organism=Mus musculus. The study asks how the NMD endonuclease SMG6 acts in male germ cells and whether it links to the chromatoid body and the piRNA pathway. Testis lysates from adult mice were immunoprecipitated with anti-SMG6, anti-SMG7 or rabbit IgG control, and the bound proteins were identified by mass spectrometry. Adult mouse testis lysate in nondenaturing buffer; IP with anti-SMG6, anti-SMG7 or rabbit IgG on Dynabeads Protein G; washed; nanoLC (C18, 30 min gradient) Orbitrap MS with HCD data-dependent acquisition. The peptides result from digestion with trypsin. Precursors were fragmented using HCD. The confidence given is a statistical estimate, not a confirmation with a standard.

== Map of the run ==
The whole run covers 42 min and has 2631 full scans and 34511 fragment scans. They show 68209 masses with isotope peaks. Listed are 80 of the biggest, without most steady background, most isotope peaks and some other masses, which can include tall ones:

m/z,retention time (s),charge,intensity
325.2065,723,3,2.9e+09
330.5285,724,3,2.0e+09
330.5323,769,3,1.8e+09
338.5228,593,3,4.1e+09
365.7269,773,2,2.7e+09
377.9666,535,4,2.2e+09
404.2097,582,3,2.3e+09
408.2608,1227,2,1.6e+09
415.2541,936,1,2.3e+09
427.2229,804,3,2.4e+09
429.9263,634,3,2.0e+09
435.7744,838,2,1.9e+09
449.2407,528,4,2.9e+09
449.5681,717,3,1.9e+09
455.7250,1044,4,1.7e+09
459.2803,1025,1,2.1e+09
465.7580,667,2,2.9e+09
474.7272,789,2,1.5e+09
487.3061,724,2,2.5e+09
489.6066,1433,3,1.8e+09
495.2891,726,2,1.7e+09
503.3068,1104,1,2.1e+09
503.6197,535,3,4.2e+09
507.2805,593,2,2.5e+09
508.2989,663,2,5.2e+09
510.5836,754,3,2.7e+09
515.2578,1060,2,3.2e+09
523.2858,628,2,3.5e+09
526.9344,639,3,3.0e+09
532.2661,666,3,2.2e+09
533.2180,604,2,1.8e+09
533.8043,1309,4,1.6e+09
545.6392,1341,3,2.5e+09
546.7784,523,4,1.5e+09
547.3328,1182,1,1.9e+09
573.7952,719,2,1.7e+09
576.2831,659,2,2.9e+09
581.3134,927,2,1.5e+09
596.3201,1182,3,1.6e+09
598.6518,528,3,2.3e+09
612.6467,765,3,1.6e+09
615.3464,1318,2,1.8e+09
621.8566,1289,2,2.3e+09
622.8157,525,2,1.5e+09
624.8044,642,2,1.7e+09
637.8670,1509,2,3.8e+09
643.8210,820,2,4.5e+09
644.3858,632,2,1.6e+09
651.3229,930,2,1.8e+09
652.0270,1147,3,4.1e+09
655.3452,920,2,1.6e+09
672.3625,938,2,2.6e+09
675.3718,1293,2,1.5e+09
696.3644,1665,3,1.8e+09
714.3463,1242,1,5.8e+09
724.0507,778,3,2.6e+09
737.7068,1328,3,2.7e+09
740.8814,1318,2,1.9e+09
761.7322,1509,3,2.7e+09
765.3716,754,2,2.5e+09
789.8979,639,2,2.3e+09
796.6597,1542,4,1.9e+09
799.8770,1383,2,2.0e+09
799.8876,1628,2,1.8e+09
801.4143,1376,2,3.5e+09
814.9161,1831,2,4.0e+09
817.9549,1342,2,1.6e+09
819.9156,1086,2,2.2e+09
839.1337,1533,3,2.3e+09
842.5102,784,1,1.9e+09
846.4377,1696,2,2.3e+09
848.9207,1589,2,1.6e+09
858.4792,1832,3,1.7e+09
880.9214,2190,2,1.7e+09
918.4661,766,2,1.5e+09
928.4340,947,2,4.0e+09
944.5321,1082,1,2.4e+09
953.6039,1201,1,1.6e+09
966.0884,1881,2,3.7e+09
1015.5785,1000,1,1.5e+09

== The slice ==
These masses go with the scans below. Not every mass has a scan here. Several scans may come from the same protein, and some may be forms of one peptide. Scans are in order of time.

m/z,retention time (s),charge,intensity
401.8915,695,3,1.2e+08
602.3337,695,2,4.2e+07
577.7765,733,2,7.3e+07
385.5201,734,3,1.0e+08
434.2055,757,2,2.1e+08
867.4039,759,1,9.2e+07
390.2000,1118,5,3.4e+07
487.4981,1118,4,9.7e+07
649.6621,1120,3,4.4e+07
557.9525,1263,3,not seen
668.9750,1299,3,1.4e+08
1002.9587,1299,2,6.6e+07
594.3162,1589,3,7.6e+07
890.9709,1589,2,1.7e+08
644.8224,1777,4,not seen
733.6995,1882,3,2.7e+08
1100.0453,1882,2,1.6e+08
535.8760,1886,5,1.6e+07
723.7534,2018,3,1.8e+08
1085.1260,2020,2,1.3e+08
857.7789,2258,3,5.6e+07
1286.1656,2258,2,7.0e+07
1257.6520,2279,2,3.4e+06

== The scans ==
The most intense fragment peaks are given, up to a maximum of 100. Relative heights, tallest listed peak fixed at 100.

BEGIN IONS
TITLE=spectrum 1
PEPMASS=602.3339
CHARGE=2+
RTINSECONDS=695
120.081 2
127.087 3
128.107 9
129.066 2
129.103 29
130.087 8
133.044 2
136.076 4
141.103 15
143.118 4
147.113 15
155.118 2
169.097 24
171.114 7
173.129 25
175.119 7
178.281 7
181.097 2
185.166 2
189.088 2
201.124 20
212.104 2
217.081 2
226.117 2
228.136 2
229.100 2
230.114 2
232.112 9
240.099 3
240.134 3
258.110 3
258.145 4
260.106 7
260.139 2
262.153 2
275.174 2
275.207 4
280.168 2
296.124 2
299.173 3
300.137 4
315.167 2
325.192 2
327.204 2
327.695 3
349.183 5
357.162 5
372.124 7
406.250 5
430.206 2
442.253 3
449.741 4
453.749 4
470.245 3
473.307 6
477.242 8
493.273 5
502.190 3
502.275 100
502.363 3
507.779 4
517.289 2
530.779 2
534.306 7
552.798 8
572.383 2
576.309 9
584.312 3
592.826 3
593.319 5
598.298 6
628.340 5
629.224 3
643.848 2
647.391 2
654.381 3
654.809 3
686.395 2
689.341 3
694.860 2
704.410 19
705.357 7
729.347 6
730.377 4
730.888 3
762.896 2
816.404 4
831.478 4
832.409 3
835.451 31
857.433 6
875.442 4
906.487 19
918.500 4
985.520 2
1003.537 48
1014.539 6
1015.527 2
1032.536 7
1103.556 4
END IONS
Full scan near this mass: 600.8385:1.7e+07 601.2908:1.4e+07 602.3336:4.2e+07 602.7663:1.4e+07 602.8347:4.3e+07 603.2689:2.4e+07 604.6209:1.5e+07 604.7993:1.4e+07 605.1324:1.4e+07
Ion assignments: 147.113 is y1 +K | 275.207 is y2 +K | 406.250 is y3 +M | 534.306 is y4 +Q | 647.391 is y5 +I | 704.410 is y6 +G | 835.451 is y7 +M | 906.487 is y8 +A | 453.749 is y8++ | 1003.537 is y9 +P | 502.275 is y9++ | 552.798 is y10++ +T | 201.124 is b2 +VT | 129.103 is y1-H2O | 130.087 is y1-NH3 | 280.168 is b3-H2O | 173.129 is a2 | 593.319 is parent-H2O++ | 141.103 is int. PA-CO | 143.118 is int. GI-CO | 169.097 is int. PA | 171.114 is int. GI | 232.112 is int. QM-CO | 260.106 is int. QM | 299.173 is int. GIQ | 300.137 is int. PAM | 470.245 is int. PAMGI | 598.298 is int. PAMGIQ
Putative IDs:
* VTPAMGIQMKK (high)
Protein: Piwi-like protein 1 (Piwil1, Q9JMB7)

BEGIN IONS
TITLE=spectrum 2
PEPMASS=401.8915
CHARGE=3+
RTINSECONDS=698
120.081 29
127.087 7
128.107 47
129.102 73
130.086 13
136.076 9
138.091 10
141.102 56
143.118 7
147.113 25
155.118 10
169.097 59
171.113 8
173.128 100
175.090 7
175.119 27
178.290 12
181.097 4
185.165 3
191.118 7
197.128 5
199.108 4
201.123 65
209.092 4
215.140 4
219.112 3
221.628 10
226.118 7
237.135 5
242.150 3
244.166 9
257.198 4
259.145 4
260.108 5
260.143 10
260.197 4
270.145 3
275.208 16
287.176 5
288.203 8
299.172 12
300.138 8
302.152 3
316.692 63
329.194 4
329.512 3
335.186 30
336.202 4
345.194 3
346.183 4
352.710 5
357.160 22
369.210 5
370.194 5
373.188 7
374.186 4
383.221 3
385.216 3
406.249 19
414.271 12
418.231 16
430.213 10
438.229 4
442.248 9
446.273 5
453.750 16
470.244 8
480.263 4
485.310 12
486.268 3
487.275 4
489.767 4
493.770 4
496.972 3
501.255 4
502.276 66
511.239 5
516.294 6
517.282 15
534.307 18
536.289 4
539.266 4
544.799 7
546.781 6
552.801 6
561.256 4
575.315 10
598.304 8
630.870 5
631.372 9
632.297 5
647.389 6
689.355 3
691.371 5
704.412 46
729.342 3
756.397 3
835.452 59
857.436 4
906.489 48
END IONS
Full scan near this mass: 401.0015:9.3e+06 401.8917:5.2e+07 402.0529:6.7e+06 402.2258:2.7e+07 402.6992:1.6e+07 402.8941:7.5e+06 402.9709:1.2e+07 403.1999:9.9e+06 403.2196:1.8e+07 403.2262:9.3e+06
The same neutral mass as scan 1, at another charge and at about the same time. The peaks in common include that scan's y4, y5, y6, y7, y8, y8++, y9++ and y10++.
Ion assignments: 147.113 is y1 +K | 275.208 is y2 +K | 406.249 is y3 +M | 534.307 is y4 +Q | 647.389 is y5 +I | 704.412 is y6 +G | 352.710 is y6++ | 835.452 is y7 +M | 418.231 is y7++ | 906.489 is y8 +A | 453.750 is y8++ | 502.276 is y9++ +P | 335.186 is y9+++ | 552.801 is y10++ +T | 201.123 is b2 +VT | 369.210 is b4 +PA | 129.102 is y1-H2O | 130.086 is y1-NH3 | 257.198 is y2-H2O | 516.294 is y4-H2O | 517.282 is y4-NH3 | 259.145 is y4-NH3++ | 539.266 is b6-H2O | 173.128 is a2 | 141.102 is int. PA-CO | 143.118 is int. GI-CO | 169.097 is int. PA | 171.113 is int. GI | 181.097 is int. TP-H2O | 199.108 is int. TP | 242.150 is int. IQ | 260.108 is int. QM | 260.143 is int. MK | 270.145 is int. TPA | 299.172 is int. GIQ | 300.138 is int. PAM | 302.152 is int. MGI | 357.160 is int. PAMG | 373.188 is int. IQM | 430.213 is int. MGIQ | 470.244 is int. PAMGI | 598.304 is int. PAMGIQ
Putative IDs:
* VTPAMGIQMKK (high)
Protein: Piwi-like protein 1 (Piwil1, Q9JMB7)

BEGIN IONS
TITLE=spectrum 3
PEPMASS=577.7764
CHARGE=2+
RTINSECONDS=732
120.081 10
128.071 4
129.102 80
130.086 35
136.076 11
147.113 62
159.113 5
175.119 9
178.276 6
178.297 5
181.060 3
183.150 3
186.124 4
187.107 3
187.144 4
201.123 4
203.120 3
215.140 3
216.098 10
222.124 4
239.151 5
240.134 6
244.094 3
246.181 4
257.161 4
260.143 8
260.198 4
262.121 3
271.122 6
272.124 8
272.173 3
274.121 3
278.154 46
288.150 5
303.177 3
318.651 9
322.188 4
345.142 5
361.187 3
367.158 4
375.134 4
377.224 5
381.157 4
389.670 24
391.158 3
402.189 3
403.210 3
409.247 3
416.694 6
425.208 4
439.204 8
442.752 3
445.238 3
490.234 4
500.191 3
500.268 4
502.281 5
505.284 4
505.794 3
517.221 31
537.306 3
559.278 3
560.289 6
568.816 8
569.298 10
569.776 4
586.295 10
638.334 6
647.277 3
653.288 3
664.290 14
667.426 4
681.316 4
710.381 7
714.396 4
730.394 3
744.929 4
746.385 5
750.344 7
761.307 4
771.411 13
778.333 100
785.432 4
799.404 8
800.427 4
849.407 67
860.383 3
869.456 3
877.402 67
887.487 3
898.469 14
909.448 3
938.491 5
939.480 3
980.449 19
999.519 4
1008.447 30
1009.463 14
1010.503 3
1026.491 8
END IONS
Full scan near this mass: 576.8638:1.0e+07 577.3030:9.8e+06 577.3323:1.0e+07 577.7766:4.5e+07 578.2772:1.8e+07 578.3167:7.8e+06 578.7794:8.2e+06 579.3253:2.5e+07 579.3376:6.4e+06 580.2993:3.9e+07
Ion assignments: 147.113 is y1 +K | 278.154 is y2 +M | 377.224 is y3 +V | 638.334 is y5 +FN | 288.150 is b2 +MR | 402.189 is b3 +N | 517.221 is b4 +D | 664.290 is b5 +F | 778.333 is b6 +N | 389.670 is b6++ | 877.402 is b7 +V | 439.204 is b7++ | 1008.447 is b8 +M | 129.102 is y1-H2O | 130.086 is y1-NH3 | 260.143 is y2-H2O | 271.122 is b2-NH3 | 500.191 is b4-NH3 | 761.307 is b6-NH3 | 381.157 is b6-NH3++ | 860.383 is b7-NH3 | 849.407 is a7 | 980.449 is a8 | 262.121 is int. FN | 361.187 is int. FNV | 120.081 is immonium F
Putative IDs:
* MRNDFNVMK (high)
Protein: Piwi-like protein 1 (Piwil1, Q9JMB7)

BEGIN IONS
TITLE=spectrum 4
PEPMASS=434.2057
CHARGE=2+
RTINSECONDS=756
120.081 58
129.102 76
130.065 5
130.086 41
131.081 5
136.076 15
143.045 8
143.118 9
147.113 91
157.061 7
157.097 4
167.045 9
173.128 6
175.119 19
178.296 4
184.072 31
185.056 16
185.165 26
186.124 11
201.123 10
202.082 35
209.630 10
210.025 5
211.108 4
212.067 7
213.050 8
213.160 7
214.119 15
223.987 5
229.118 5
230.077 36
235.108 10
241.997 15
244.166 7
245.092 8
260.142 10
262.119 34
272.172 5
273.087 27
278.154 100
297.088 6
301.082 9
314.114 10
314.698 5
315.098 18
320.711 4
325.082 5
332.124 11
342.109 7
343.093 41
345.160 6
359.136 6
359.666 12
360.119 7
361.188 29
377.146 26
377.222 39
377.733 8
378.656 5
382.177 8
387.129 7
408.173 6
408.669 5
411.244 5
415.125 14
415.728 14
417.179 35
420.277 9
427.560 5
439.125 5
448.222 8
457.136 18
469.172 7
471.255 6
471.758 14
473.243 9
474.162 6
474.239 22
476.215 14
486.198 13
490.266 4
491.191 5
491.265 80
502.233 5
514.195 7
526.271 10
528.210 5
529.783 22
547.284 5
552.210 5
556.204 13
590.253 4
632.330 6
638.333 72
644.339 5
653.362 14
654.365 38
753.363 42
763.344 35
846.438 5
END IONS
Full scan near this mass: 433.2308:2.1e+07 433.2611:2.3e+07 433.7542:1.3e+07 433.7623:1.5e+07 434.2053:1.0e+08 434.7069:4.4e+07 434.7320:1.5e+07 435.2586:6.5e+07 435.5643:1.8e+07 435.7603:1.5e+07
Against scan 3, this peptide measures about 287.14 Da lighter. Shared peaks include that scan's y1, y2, y3 and y5. Moved by the same mass: scan 3's b4 to 230.077 (b2 here), b5 to 377.146 (b3 here), b6 to 491.191 (b4 here), b7 to 590.253 (b5 here).
Ion assignments: 147.113 is y1 +K | 278.154 is y2 +M | 377.222 is y3 +V | 491.265 is y4 +N | 638.333 is y5 +F | 753.363 is y6 +D | 230.077 is b2 +ND | 377.146 is b3 +F | 491.191 is b4 +N | 590.253 is b5 +V | 129.102 is y1-H2O | 130.086 is y1-NH3 | 260.142 is y2-H2O | 474.239 is y4-NH3 | 212.067 is b2-H2O | 213.050 is b2-NH3 | 359.136 is b3-H2O | 360.119 is b3-NH3 | 474.162 is b4-NH3 | 202.082 is a2 | 186.124 is int. NV-CO | 214.119 is int. NV | 262.119 is int. FN | 345.160 is int. NVM | 361.188 is int. FNV | 476.215 is int. DFNV | 120.081 is immonium F
Putative IDs:
* NDFNVMK (high)
Protein: Piwi-like protein 1 (Piwil1, Q9JMB7)

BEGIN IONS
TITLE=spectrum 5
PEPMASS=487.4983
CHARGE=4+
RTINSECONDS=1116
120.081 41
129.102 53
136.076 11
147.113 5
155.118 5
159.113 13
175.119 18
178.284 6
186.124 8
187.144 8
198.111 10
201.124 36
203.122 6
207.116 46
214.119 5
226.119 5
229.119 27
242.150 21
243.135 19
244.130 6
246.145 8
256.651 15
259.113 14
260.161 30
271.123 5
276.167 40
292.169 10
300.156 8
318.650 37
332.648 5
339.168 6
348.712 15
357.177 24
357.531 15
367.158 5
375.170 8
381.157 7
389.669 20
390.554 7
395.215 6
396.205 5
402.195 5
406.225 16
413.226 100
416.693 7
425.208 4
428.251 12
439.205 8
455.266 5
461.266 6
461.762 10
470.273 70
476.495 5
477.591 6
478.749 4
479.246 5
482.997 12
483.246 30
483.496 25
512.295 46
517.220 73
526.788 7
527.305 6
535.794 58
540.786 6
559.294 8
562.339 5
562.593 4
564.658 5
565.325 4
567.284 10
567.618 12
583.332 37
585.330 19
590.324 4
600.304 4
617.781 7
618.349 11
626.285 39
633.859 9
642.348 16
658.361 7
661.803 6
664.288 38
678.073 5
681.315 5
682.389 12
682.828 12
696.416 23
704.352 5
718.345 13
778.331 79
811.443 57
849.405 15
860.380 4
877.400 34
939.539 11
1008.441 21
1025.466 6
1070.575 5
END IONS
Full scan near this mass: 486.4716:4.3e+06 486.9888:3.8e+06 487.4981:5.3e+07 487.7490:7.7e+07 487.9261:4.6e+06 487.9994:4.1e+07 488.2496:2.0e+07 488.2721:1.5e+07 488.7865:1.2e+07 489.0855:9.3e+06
Relative to scan 3, this peptide measures about 792.43 Da heavier. Shared peaks include scan 3's b3, b4, b5, b6, b6++, b7, b7++ and b8. Shifted by that mass: scan 3's y1 to 939.539 (y8 here), y2 to 1070.575 (y9 here).
Ion assignments: 175.119 is y1 +R | 276.167 is y2 +T | 413.226 is y3 +H | 207.116 is y3++ | 512.295 is y4 +V | 256.651 is y4++ | 583.332 is y5 +A | 292.169 is y5++ | 696.416 is y6 +L | 348.712 is y6++ | 811.443 is y7 +D | 406.225 is y7++ | 939.539 is y8 +K | 470.273 is y8++ | 1070.575 is y9 +M | 535.794 is y9++ | 357.531 is y9+++ | 585.330 is y10++ +V | 390.554 is y10+++ | 642.348 is y11++ +N | 477.591 is y12+++ +F | 402.195 is b3 +MRN | 517.220 is b4 +D | 259.113 is b4++ | 664.288 is b5 +F | 332.648 is b5++ | 778.331 is b6 +N | 389.669 is b6++ | 877.400 is b7 +V | 439.205 is b7++ | 1008.441 is b8 +M | 626.285 is b10++ +KD | 682.828 is b11++ +L | 718.345 is b12++ +A | 395.215 is y3-H2O | 198.111 is y3-H2O++ | 565.325 is y5-H2O | 461.266 is y8-H2O++ | 461.762 is y8-NH3++ | 526.788 is y9-H2O++ | 271.123 is b2-NH3 | 381.157 is b6-NH3++ | 860.380 is b7-NH3 | 849.405 is a7 | 482.997 is parent-H2O++++ | 483.246 is parent-NH3++++ | 186.124 is int. NV-CO | 201.124 is int. DL-CO | 214.119 is int. NV | 229.119 is int. DL | 244.130 is int. KD | 300.156 is int. DLA | 375.170 is int. MKD | 428.251 is int. KDLA | 120.081 is immonium F | 483.496 is parent-NH3++++ isotope
Putative IDs:
* MRNDFNVMKDLAVHTR (high)
Protein: Piwi-like protein 1 (Piwil1, Q9JMB7)

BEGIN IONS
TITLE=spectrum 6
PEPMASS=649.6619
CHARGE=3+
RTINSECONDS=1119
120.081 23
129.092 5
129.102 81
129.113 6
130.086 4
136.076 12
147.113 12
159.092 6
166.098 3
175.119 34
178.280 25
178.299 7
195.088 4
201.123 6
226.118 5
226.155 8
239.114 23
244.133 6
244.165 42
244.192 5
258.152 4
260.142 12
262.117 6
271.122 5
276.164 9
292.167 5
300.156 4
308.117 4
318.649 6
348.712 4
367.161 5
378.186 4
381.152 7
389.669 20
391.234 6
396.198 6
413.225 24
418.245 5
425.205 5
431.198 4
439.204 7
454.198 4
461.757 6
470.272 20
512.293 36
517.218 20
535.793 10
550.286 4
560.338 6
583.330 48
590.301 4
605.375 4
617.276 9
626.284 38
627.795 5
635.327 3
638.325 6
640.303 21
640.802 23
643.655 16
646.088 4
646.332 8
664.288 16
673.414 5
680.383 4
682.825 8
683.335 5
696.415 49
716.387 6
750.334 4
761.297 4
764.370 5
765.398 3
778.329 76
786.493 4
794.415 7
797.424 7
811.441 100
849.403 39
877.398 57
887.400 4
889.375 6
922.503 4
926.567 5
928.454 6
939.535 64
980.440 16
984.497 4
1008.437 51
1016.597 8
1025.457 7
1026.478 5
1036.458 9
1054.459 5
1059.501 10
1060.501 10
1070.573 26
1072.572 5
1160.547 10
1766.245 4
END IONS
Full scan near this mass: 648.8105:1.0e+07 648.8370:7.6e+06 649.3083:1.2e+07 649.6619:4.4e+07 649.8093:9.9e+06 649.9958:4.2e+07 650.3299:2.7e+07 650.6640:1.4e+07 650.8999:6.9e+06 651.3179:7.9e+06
Same neutral mass as scan 5, at another charge and at about the same time. Shared peaks include scan 5's y5++, y6, y6++, y7, y8, y8++, y9 and y9++.
Ion assignments: 175.119 is y1 +R | 276.164 is y2 +T | 413.225 is y3 +H | 512.293 is y4 +V | 583.330 is y5 +A | 292.167 is y5++ | 696.415 is y6 +L | 348.712 is y6++ | 811.441 is y7 +D | 939.535 is y8 +K | 470.272 is y8++ | 1070.573 is y9 +M | 535.793 is y9++ | 517.218 is b4 | 664.288 is b5 +F | 778.329 is b6 +N | 389.669 is b6++ | 877.398 is b7 +V | 439.204 is b7++ | 1008.437 is b8 +M | 626.284 is b10++ +KD | 682.825 is b11++ +L | 258.152 is y2-H2O | 396.198 is y3-NH3 | 794.415 is y7-NH3 | 922.503 is y8-NH3 | 461.757 is y8-NH3++ | 271.122 is b2-NH3 | 761.297 is b6-NH3 | 381.152 is b6-NH3++ | 617.276 is b10-H2O++ | 750.334 is a6 | 849.403 is a7 | 980.440 is a8 | 643.655 is parent-H2O+++ | 260.142 is int. MK | 262.117 is int. FN | 300.156 is int. DLA | 120.081 is immonium F | 129.113 is immonium R
Putative IDs:
* MRNDFNVMKDLAVHTR (high)
Protein: Piwi-like protein 1 (Piwil1, Q9JMB7)
Probable second peptide in the scan: HTMMFSATFPK [z=2] - 147.113 is y1 | 239.114 is b2 | 244.165 is y2 | 391.234 is y3 | 797.424 is y7 | 928.454 is y8 | 1059.501 is y9 | 1160.547 is y10

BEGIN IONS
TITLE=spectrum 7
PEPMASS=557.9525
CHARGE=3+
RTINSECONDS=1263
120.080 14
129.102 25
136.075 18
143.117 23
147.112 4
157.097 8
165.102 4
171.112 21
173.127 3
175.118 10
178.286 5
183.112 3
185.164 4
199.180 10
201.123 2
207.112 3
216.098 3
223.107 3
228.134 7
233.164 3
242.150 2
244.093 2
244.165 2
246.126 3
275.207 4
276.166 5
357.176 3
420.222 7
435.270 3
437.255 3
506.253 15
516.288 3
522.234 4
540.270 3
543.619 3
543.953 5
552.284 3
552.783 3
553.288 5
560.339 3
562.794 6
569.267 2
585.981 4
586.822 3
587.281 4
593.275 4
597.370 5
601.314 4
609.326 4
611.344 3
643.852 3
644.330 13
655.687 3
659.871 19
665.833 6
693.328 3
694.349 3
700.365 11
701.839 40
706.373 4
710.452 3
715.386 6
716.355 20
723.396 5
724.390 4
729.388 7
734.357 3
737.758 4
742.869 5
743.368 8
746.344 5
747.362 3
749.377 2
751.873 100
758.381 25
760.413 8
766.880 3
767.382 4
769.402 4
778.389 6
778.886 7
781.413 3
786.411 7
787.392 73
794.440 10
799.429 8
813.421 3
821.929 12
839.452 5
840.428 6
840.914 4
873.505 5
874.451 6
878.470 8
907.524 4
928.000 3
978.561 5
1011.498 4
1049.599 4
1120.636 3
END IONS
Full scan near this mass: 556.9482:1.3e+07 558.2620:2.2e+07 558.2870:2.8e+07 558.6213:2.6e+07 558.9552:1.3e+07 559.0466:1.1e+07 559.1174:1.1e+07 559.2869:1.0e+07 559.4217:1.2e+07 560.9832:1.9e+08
Ion assignments: 175.118 is y1 +R | 516.288 is y4 +NVQ | 746.344 is y6 +DD | 1011.498 is y8 +HK | 506.253 is y8++ | 562.794 is y9++ +I | 644.330 is y10++ +Y | 701.839 is y11++ +D | 758.381 is y12++ +I | 157.097 is b1 +[Carbamyl]-L | 749.377 is b12++ | 693.328 is y11-NH3++ | 129.102 is a1 | 552.284 is parent-NH3+++ | 136.075 is immonium Y
Putative IDs:
* [Carbamyl]-LIDYIHKDDNVQR (fairly high)
Protein: Piwi-like protein 1 (Piwil1, Q9JMB7)

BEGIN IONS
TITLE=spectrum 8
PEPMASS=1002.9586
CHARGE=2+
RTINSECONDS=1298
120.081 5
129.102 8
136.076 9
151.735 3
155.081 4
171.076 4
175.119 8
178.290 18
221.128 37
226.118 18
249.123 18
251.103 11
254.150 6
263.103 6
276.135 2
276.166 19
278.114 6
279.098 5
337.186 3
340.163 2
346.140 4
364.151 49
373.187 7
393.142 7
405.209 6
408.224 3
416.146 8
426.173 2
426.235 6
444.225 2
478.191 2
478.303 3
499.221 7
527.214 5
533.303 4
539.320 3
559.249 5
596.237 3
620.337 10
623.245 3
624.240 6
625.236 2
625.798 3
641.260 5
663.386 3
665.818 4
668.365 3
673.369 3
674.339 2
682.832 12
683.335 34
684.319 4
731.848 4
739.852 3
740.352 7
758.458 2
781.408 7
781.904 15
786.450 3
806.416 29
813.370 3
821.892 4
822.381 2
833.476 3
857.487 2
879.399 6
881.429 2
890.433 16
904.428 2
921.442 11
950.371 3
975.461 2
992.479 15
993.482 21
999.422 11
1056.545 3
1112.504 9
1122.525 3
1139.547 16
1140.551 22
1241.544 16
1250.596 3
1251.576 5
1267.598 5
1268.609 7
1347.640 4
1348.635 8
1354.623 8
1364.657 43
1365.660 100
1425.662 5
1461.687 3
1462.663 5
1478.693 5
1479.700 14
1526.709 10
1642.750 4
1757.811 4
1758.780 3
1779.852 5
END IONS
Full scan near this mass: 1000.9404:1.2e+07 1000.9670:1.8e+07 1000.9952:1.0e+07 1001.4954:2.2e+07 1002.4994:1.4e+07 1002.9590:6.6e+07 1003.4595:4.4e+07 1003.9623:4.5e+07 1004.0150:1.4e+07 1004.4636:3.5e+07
Ion assignments: 175.119 is y1 +R | 276.166 is y2 +T | 405.209 is y3 +E | 533.303 is y4 +K | 620.337 is y5 +S | 806.416 is y6 +W | 921.442 is y7 +D | 992.479 is y8 +A | 1139.547 is y9 +F | 1267.598 is y10 +Q | 1364.657 is y11 +P | 682.832 is y11++ | 1478.693 is y12 +N | 739.852 is y12++ | 249.123 is b2 +TF | 364.151 is b3 +D | 527.214 is b4 +Y | 641.260 is b5 +N | 975.461 is y8-NH3 | 1122.525 is y9-NH3 | 625.798 is y10-NH3++ | 1347.640 is y11-NH3 | 1461.687 is y12-NH3 | 346.140 is b3-H2O | 623.245 is b5-H2O | 221.128 is a2 | 499.221 is a4 | 340.163 is int. NPQ | 373.187 is int. PQF | 393.142 is int. DYN | 444.225 is int. PQFA | 559.249 is int. PQFAD | 120.081 is immonium F | 136.076 is immonium Y | 1140.551 is y9 isotope | 1268.609 is y10 isotope
Putative IDs:
* TFDYNPQFADWSKETR (high)
Protein: Piwi-like protein 1 (Piwil1, Q9JMB7)

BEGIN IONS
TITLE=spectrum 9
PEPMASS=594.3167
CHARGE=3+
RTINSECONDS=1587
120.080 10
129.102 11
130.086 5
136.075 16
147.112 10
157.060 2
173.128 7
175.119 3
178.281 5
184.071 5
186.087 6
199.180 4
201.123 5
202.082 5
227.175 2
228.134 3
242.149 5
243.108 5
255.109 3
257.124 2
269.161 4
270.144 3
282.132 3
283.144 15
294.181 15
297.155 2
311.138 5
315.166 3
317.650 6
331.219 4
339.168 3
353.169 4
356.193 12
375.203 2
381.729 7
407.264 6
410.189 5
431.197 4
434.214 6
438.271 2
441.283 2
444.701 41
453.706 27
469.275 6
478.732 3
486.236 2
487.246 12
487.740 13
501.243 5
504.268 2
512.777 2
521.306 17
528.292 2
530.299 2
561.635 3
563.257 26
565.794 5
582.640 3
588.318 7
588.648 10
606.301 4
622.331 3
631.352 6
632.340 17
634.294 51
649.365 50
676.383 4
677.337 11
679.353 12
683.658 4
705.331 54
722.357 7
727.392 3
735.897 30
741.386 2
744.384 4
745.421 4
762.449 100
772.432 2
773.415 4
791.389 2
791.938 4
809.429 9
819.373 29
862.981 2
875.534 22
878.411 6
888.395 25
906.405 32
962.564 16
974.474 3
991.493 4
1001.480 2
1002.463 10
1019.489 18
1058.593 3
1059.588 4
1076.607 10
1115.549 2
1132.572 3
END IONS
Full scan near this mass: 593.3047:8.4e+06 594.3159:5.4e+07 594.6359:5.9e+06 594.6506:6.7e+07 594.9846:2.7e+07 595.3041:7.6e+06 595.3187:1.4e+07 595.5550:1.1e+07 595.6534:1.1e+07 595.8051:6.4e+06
Ion assignments: 147.112 is y1 +K | 294.181 is y2 +F | 407.264 is y3 +L | 521.306 is y4 +N | 649.365 is y5 +Q | 762.449 is y6 +I | 381.729 is y6++ | 875.534 is y7 +L | 438.271 is y7++ | 962.564 is y8 +S | 1076.607 is y9 +N | 504.268 is y13+++ | 434.214 is b3 +RNY | 563.257 is b4 +E | 282.132 is b4++ | 634.294 is b5 +A | 317.650 is b5++ | 705.331 is b6 +A | 353.169 is b6++ | 819.373 is b7 +N | 410.189 is b7++ | 906.405 is b8 +S | 453.706 is b8++ | 1019.489 is b9 +L | 1132.572 is b10 +I | 744.384 is b13++ +QNL | 129.102 is y1-H2O | 130.086 is y1-NH3 | 632.340 is y5-NH3 | 745.421 is y6-NH3 | 1058.593 is y9-H2O | 1059.588 is y9-NH3 | 530.299 is y9-NH3++ | 888.395 is b8-H2O | 444.701 is b8-H2O++ | 1001.480 is b9-H2O | 1002.463 is b9-NH3 | 501.243 is b9-H2O++ | 1115.549 is b10-NH3 | 606.301 is a5 | 677.337 is a6 | 878.411 is a8 | 991.493 is a9 | 173.128 is int. SL-CO | 184.071 is int. NS-H2O | 186.087 is int. AN | 199.180 is int. LI-CO | 201.123 is int. SL | 202.082 is int. NS | 227.175 is int. LI | 228.134 is int. NL | 242.149 is int. IQ | 243.108 is int. QN | 257.124 is int. AAN | 297.155 is int. NSL-H2O | 315.166 is int. NSL | 356.193 is int. IQN | 375.203 is int. NLF | 469.275 is int. LIQN | 120.080 is immonium F | 136.075 is immonium Y
Putative IDs:
* RNYEAANSLIQNLFK (high)
Protein: Piwi-like protein 1 (Piwil1, Q9JMB7)

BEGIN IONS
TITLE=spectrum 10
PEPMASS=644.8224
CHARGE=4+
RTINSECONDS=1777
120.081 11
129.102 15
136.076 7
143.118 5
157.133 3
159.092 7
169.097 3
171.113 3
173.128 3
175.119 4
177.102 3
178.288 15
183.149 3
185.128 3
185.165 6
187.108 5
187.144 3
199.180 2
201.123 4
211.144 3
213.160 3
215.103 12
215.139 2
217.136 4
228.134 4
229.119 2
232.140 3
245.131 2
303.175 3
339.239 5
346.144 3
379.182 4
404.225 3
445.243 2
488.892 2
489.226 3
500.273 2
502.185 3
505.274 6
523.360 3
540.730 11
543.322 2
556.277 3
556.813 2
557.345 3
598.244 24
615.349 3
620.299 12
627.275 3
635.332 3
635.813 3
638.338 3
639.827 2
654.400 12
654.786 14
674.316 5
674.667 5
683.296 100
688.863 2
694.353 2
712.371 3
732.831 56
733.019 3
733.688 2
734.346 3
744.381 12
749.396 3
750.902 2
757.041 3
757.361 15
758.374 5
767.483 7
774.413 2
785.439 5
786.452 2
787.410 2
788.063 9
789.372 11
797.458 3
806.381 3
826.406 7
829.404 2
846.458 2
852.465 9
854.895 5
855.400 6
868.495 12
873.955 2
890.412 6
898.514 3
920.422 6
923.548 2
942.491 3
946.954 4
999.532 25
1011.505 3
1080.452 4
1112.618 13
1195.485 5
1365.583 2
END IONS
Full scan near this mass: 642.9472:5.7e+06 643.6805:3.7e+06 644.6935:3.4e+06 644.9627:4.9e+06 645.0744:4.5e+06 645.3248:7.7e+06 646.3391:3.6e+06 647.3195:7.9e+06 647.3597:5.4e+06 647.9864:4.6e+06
Ion assignments: 175.119 is y1 +R | 232.140 is y2 +G | 303.175 is y3 +A | 404.225 is y4 +T | 505.274 is y5 +T | 620.299 is y6 +D | 757.361 is y7 +H | 379.182 is y7++ | 920.422 is y8 +Y | 1080.452 is y9 +C[Carbamidomethyl] | 540.730 is y9++ | 1195.485 is y10 +D | 598.244 is y10++ | 654.786 is y11++ +I | 1365.583 is y12 +G | 683.296 is y12++ | 732.831 is y13++ +V | 488.892 is y13+++ | 789.372 is y14++ +I | 854.895 is y15++ +M | 890.412 is y16++ +A | 946.954 is y17++ +L | 744.381 is y20+++ +PLK | 788.063 is y21+++ +M | 826.406 is y22+++ +D | 215.103 is b2 +VD | 346.144 is b3 +M | 556.277 is b5 +PL | 797.458 is b7 +KL | 868.495 is b8 +A | 999.532 is b9 +M | 500.273 is b9++ | 1112.618 is b10 +I | 556.813 is b10++ | 187.108 is a2 | 143.118 is int. GI-CO | 157.133 is int. LA-CO | 171.113 is int. GI | 183.149 is int. PL-CO | 185.128 is int. LA | 185.165 is int. IV-CO | 201.123 is int. ID-CO | 211.144 is int. PL | 213.160 is int. IV | 217.136 is int. MI-CO | 229.119 is int. ID | 245.131 is int. MI | 339.239 is int. PLK | 523.360 is int. PLKLA | 654.400 is int. PLKLAM | 136.076 is immonium Y | 489.226 is y13+++ isotope | 855.400 is y15++ isotope
Putative IDs:
* VDMPLKLAMIVGIDC[Carbamidomethyl]YHDTTAGR (high)
Protein: Piwi-like protein 1 (Piwil1, Q9JMB7)

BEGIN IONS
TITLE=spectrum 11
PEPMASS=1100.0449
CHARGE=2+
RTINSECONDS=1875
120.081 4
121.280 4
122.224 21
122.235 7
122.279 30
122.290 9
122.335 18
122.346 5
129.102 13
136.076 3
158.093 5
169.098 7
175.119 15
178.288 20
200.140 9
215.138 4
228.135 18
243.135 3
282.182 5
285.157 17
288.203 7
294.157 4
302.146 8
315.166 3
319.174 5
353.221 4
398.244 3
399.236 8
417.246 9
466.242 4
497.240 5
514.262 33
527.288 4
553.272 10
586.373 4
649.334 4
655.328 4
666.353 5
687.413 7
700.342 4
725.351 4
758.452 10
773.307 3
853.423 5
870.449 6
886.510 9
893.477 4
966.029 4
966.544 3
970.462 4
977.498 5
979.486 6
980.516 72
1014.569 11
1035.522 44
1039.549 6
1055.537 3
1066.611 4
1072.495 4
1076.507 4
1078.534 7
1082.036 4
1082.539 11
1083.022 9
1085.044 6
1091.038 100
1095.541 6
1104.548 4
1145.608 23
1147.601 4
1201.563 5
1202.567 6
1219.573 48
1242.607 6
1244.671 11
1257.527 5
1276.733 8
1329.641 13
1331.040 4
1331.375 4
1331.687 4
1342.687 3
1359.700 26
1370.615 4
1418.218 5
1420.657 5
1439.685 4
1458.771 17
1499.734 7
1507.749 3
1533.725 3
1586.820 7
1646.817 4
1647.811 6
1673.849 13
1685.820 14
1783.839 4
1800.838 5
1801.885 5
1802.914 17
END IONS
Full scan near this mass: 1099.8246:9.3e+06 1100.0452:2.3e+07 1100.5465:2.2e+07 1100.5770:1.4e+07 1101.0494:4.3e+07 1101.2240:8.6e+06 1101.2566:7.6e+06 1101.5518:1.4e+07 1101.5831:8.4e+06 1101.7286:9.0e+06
Ion assignments: 175.119 is y1 +R | 319.174 is y3 +SG | 466.242 is y4 +F | 553.272 is y5 +S | 666.353 is y6 +L | 893.477 is y8 +NL | 980.516 is y9 +S | 1095.541 is y10 +D | 1242.607 is y11 +F | 1329.641 is y12 +S | 1499.734 is y14 +GL | 1685.820 is y15 +W | 1800.838 is y16 +D | 1035.522 is y18++ +LR | 243.135 is b2 +EL | 399.236 is b3 +R | 514.262 is b4 +D | 700.342 is b5 +W | 870.449 is b7 +GL | 1104.548 is b9 +SF | 1219.573 is b10 +D | 1420.657 is b12 +SN | 1533.725 is b13 +L | 1646.817 is b14 +L | 158.093 is y1-NH3 | 302.146 is y3-NH3 | 649.334 is y6-NH3 | 1078.534 is y10-NH3 | 1783.839 is y16-NH3 | 970.462 is y17-NH3++ | 497.240 is b4-NH3 | 853.423 is b7-NH3 | 1201.563 is b10-H2O | 1202.567 is b10-NH3 | 215.138 is a2 | 1091.038 is parent-H2O++ | 200.140 is int. NL-CO | 228.135 is int. NL | 315.166 is int. SNL | 120.081 is immonium F | 1647.811 is b14 isotope
Putative IDs:
* ELRDWGLSFDSNLLSFSGR (high)
Protein: Piwi-like protein 1 (Piwil1, Q9JMB7)

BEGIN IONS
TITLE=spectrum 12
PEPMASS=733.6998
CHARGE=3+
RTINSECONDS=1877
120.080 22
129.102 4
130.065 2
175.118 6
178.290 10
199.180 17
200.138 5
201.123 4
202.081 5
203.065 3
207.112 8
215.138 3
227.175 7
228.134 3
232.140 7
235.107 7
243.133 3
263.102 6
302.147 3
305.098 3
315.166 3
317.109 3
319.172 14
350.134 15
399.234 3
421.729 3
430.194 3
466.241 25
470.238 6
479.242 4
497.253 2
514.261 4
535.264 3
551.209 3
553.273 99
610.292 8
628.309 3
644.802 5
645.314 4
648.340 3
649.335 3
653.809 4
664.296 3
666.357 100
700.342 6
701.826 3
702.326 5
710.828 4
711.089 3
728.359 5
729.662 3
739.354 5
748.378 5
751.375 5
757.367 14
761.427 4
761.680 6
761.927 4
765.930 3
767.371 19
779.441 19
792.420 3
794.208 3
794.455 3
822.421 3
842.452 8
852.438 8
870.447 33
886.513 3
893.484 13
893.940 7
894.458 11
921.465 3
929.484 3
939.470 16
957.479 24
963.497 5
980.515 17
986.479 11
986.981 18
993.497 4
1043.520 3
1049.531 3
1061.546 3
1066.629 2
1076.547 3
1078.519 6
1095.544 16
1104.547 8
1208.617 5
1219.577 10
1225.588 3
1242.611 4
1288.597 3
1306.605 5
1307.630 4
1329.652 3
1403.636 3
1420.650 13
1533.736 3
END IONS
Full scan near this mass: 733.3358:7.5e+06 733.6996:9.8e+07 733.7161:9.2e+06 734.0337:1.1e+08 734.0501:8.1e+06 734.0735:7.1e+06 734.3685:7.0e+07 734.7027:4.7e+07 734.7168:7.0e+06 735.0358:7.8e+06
The same neutral mass as scan 11, in a different charge state and at about the same time. Recurring here: scan 11's y4, y5, y6, y8, y9, y10, y11 and y12.
Ion assignments: 175.118 is y1 +R | 232.140 is y2 +G | 319.172 is y3 +S | 466.241 is y4 +F | 553.273 is y5 +S | 666.357 is y6 +L | 779.441 is y7 +L | 893.484 is y8 +N | 980.515 is y9 +S | 1095.544 is y10 +D | 1242.611 is y11 +F | 1329.652 is y12 +S | 243.133 is b2 +EL | 399.234 is b3 +R | 514.261 is b4 +D | 700.342 is b5 +W | 757.367 is b6 +G | 870.447 is b7 +L | 957.479 is b8 +S | 479.242 is b8++ | 1104.547 is b9 +F | 1219.577 is b10 +D | 610.292 is b10++ | 1306.605 is b11 +S | 653.809 is b11++ | 1420.650 is b12 +N | 710.828 is b12++ | 1533.736 is b13 +L | 767.371 is b13++ | 302.147 is y3-NH3 | 535.264 is y5-H2O | 648.340 is y6-H2O | 649.335 is y6-NH3 | 761.427 is y7-H2O | 963.497 is y9-NH3 | 1078.519 is y10-NH3 | 1225.588 is y11-NH3 | 739.354 is b6-H2O | 852.438 is b7-H2O | 939.470 is b8-H2O | 470.238 is b8-H2O++ | 1288.597 is b11-H2O | 644.802 is b11-H2O++ | 701.826 is b12-H2O++ | 215.138 is a2 | 842.452 is a7 | 929.484 is a8 | 1076.547 is a9 | 199.180 is int. LL-CO | 200.138 is int. NL-CO | 201.123 is int. LS | 202.081 is int. SN | 203.065 is int. DS | 207.112 is int. SF-CO | 227.175 is int. LL | 228.134 is int. NL | 235.107 is int. SF | 263.102 is int. FD | 315.166 is int. SNL | 317.109 is int. DSN | 350.134 is int. SFD | 430.194 is int. DSNL | 120.080 is immonium F | 702.326 is b12-H2O++ isotope
Putative IDs:
* ELRDWGLSFDSNLLSFSGR (high)
Protein: Piwi-like protein 1 (Piwil1, Q9JMB7)

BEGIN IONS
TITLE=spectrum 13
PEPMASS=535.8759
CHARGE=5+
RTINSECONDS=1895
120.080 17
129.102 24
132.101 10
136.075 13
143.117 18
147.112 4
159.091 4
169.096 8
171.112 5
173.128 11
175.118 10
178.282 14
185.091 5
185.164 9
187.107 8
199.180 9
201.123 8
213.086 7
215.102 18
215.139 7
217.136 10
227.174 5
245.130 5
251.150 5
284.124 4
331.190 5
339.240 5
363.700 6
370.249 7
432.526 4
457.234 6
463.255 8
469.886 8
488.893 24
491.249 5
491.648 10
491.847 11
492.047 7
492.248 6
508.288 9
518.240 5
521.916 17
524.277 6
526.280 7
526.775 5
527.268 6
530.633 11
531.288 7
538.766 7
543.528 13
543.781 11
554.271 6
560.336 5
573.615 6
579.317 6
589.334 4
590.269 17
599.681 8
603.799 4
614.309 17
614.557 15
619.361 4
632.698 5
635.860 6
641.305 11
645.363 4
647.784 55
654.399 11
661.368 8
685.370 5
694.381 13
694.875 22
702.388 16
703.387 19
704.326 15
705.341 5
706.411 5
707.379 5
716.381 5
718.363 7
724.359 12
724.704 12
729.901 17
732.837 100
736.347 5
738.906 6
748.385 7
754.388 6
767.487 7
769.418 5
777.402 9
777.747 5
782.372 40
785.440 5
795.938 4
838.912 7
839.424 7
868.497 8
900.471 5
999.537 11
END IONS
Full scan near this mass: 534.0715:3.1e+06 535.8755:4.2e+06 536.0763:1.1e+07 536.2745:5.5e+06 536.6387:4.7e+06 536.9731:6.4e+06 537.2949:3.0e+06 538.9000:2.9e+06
Compared with scan 10, the neutral mass is about 99.08 Da heavier. The peaks in common include that scan's b2, b8, b9 and y1. Shifted by that mass, divided by the ion's charge: that scan's y9++ to 590.269 (y10++ here), y10++ to 647.784 (y11++ here), y11++ to 704.326 (y12++ here), y12++ to 732.837 (y13++ here), y13++ to 782.372 (y14++ here).
Ion assignments: 175.118 is y1 +R | 661.368 is y6 | 331.190 is y6++ | 457.234 is y8++ +HD | 538.766 is y9++ +Y | 590.269 is y10++ +C | 647.784 is y11++ +D | 704.326 is y12++ +I | 469.886 is y12+++ | 732.837 is y13++ +G | 488.893 is y13+++ | 782.372 is y14++ +V | 521.916 is y14+++ | 838.912 is y15++ +I | 777.402 is y21+++ | 215.102 is b2 +VD | 868.497 is b8 | 999.537 is b9 +M | 187.107 is a2 | 339.240 is int. PLK | 654.399 is int. PLKLAM | 136.075 is immonium Y
Putative IDs:
* VDMPLKLAMIVGIDCYHDTTAGRR (high)
Protein: Piwi-like protein 1 (Piwil1, Q9JMB7)

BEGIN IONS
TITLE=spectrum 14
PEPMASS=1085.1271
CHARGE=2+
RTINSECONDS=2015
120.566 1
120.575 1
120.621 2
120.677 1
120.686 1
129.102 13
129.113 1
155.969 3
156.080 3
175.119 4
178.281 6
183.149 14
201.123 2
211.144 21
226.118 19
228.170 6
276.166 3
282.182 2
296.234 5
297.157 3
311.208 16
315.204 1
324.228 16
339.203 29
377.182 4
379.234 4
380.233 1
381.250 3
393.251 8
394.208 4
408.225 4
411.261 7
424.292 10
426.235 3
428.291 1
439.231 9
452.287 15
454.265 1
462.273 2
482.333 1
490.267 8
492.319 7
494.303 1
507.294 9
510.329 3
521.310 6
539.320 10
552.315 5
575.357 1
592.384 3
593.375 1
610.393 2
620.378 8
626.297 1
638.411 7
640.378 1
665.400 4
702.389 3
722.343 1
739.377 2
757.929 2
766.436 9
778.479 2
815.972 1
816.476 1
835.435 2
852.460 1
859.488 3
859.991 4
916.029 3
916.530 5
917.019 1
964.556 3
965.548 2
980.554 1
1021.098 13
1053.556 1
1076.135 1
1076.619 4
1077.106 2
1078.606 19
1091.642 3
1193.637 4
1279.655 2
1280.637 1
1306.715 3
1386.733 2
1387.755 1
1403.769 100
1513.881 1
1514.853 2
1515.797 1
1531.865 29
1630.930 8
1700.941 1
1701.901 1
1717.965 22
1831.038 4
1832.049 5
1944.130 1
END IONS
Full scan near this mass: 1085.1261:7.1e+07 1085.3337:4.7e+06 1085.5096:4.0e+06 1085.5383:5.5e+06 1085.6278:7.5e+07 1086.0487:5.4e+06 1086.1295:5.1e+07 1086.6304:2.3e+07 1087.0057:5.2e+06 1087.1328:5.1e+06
Ion assignments: 175.119 is y1 +R | 276.166 is y2 +T | 439.231 is y3 +Y | 552.315 is y4 +I | 665.400 is y5 +L | 778.479 is y6 +L | 964.556 is y7 +W | 1078.606 is y8 +N | 1193.637 is y9 +D | 1306.715 is y10 +L | 1403.769 is y11 +P | 702.389 is y11++ | 1531.865 is y12 +K | 766.436 is y12++ | 1630.930 is y13 +V | 815.972 is y13++ | 1717.965 is y14 +S | 859.488 is y14++ | 1831.038 is y15 +I | 916.029 is y15++ | 1944.130 is y16 +L | 1021.098 is y17++ +P | 226.118 is b3 +GAP | 339.203 is b4 +L | 452.287 is b5 +I | 539.320 is b6 +S | 1091.642 is b11 | 1386.733 is y11-NH3 | 757.929 is y12-NH3++ | 1700.941 is y14-NH3 | 521.310 is b6-H2O | 620.378 is b7-H2O | 311.208 is a4 | 424.292 is a5 | 1076.619 is parent-NH3++ | 183.149 is int. PL-CO | 201.123 is int. IS | 211.144 is int. PL | 228.170 is int. VK | 282.182 is int. APL | 315.204 is int. SVK | 324.228 is int. PLI | 411.261 is int. PLIS | 454.265 is int. KPLD | 510.329 is int. PLISV | 626.297 is int. PLDNW | 739.377 is int. PLDNWL | 129.113 is immonium R | 816.476 is y13++ isotope | 859.991 is y14++ isotope | 916.530 is y15++ isotope | 1832.049 is y15 isotope
Putative IDs:
* GAPLISVKPLDNWLLIYTR (high)
Protein: Piwi-like protein 1 (Piwil1, Q9JMB7)

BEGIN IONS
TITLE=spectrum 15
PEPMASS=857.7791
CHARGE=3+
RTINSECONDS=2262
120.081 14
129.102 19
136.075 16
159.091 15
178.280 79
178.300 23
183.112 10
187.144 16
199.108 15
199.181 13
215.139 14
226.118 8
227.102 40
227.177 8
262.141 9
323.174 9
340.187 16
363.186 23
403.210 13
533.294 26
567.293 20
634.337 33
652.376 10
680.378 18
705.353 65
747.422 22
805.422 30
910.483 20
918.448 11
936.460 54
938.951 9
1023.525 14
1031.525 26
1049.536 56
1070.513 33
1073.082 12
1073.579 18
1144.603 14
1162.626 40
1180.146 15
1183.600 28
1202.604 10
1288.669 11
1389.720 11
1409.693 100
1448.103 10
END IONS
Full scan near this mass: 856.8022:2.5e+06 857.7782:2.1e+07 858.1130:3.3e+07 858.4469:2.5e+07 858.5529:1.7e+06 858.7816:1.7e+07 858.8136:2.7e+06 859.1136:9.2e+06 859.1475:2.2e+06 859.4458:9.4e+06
Ion assignments: 262.141 is y2 +DK | 363.186 is y3 +T | 533.294 is y5 +GL | 634.337 is y6 +T | 747.422 is y7 +L | 910.483 is y8 +Y | 1070.513 is y9 +C[Carbamidomethyl] | 1183.600 is y10 +L | 1409.693 is y12 +PE | 705.353 is y12++ | 805.422 is b10 | 936.460 is b11 +M | 1049.536 is b12 +L | 1162.626 is b13 +I | 129.102 is y1-H2O | 918.448 is b11-H2O | 1031.525 is b12-H2O | 1144.603 is b13-H2O | 187.144 is int. TL-CO | 199.108 is int. PE-CO | 199.181 is int. LI-CO | 215.139 is int. TL | 226.118 is int. GPA | 227.102 is int. PE | 227.177 is int. LI | 340.187 is int. IPE | 567.293 is int. PGPAML | 136.075 is immonium Y
Putative IDs:
* GPGGTLPGPAMLIPELC[Carbamidomethyl]YLTGLTDK (high)
Protein: Piwi-like protein 1 (Piwil1, Q9JMB7)

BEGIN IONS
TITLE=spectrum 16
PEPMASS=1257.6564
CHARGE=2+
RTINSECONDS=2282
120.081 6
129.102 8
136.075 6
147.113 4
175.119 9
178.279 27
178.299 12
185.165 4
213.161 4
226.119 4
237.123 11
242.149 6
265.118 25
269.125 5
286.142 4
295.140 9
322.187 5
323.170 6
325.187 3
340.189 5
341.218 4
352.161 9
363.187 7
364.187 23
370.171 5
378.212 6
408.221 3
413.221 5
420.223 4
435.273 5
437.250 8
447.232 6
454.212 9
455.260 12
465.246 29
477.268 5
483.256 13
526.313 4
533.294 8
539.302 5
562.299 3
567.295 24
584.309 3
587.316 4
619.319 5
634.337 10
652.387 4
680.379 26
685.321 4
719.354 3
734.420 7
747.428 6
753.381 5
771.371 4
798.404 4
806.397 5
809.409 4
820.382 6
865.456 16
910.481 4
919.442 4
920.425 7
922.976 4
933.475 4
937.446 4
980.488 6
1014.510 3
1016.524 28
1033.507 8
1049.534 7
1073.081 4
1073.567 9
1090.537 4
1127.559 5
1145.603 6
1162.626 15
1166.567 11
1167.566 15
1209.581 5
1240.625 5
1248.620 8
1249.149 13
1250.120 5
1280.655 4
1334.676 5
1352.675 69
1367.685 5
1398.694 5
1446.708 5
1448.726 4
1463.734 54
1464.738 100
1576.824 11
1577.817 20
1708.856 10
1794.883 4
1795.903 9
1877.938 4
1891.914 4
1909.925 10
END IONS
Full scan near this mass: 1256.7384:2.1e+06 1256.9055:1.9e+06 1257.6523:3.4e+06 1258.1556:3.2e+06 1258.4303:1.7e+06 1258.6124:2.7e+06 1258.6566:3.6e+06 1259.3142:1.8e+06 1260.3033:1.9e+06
Relative to scan 15, this peptide measures about 57.02 Da lighter. Recurring here: that scan's b12, b13, y3, y5, y6, y7 and y8. Shifted by that mass: that scan's y12 to 1352.675.
Ion assignments: 147.113 is y1 +K | 363.187 is y3 +TD | 533.294 is y5 +GL | 634.337 is y6 +T | 747.428 is y7 +L | 910.481 is y8 +Y | 1352.675 is y12 | 1016.524 is y19++ | 1073.081 is y20++ +L | 269.125 is b4 | 370.171 is b5 +T | 483.256 is b6 +L | 1049.534 is b12 | 1162.626 is b13 +I | 129.102 is y1-H2O | 1334.676 is y12-H2O | 1448.726 is y13-NH3 | 352.161 is b5-H2O | 465.246 is b6-H2O | 562.299 is b7-H2O | 619.319 is b8-H2O | 455.260 is a6 | 1249.149 is parent-NH3++ | 226.119 is int. GPA | 323.170 is int. PGPA | 340.189 is int. IPE | 413.221 is int. PAML | 454.212 is int. PGPAM | 567.295 is int. PGPAML | 136.075 is immonium Y
Putative IDs:
* GPGGTLPGPAMLIPELCYLTGLTDK (high)
Protein: Piwi-like protein 1 (Piwil1, Q9JMB7)

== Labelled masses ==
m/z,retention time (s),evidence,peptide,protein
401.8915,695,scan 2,VTPAMGIQMKK,Piwil1
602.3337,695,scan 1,VTPAMGIQMKK,Piwil1
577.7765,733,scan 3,MRNDFNVMK,Piwil1
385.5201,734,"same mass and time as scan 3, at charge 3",MRNDFNVMK,Piwil1
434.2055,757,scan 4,NDFNVMK,Piwil1
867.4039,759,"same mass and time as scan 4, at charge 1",NDFNVMK,Piwil1
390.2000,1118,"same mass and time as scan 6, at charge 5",MRNDFNVMKDLAVHTR,Piwil1
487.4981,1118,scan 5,MRNDFNVMKDLAVHTR,Piwil1
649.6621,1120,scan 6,MRNDFNVMKDLAVHTR,Piwil1
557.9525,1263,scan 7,[Carbamyl]-LIDYIHKDDNVQR,Piwil1
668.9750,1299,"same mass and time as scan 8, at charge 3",TFDYNPQFADWSKETR,Piwil1
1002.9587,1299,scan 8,TFDYNPQFADWSKETR,Piwil1
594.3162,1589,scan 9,RNYEAANSLIQNLFK,Piwil1
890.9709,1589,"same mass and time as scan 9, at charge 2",RNYEAANSLIQNLFK,Piwil1
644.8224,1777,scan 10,VDMPLKLAMIVGIDC[Carbamidomethyl]YHDTTAGR,Piwil1
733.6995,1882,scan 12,ELRDWGLSFDSNLLSFSGR,Piwil1
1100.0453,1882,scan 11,ELRDWGLSFDSNLLSFSGR,Piwil1
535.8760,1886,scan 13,VDMPLKLAMIVGIDCYHDTTAGRR,Piwil1
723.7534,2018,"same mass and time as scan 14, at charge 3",GAPLISVKPLDNWLLIYTR,Piwil1
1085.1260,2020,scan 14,GAPLISVKPLDNWLLIYTR,Piwil1
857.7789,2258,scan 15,GPGGTLPGPAMLIPELC[Carbamidomethyl]YLTGLTDK,Piwil1
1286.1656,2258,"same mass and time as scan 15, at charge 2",GPGGTLPGPAMLIPELC[Carbamidomethyl]YLTGLTDK,Piwil1
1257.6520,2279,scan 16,GPGGTLPGPAMLIPELCYLTGLTDK,Piwil1

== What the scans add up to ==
- Scans 1, 2, 3, 4, 5, 6, 7, 8, 9, 10, 11, 12, 13, 14, 15 and 16: 12 peptides of Piwi-like protein 1 (Piwil1, Q9JMB7). These scans cover residues 372-412, 425-456, 469-529 and 620-643 of its 862 residues.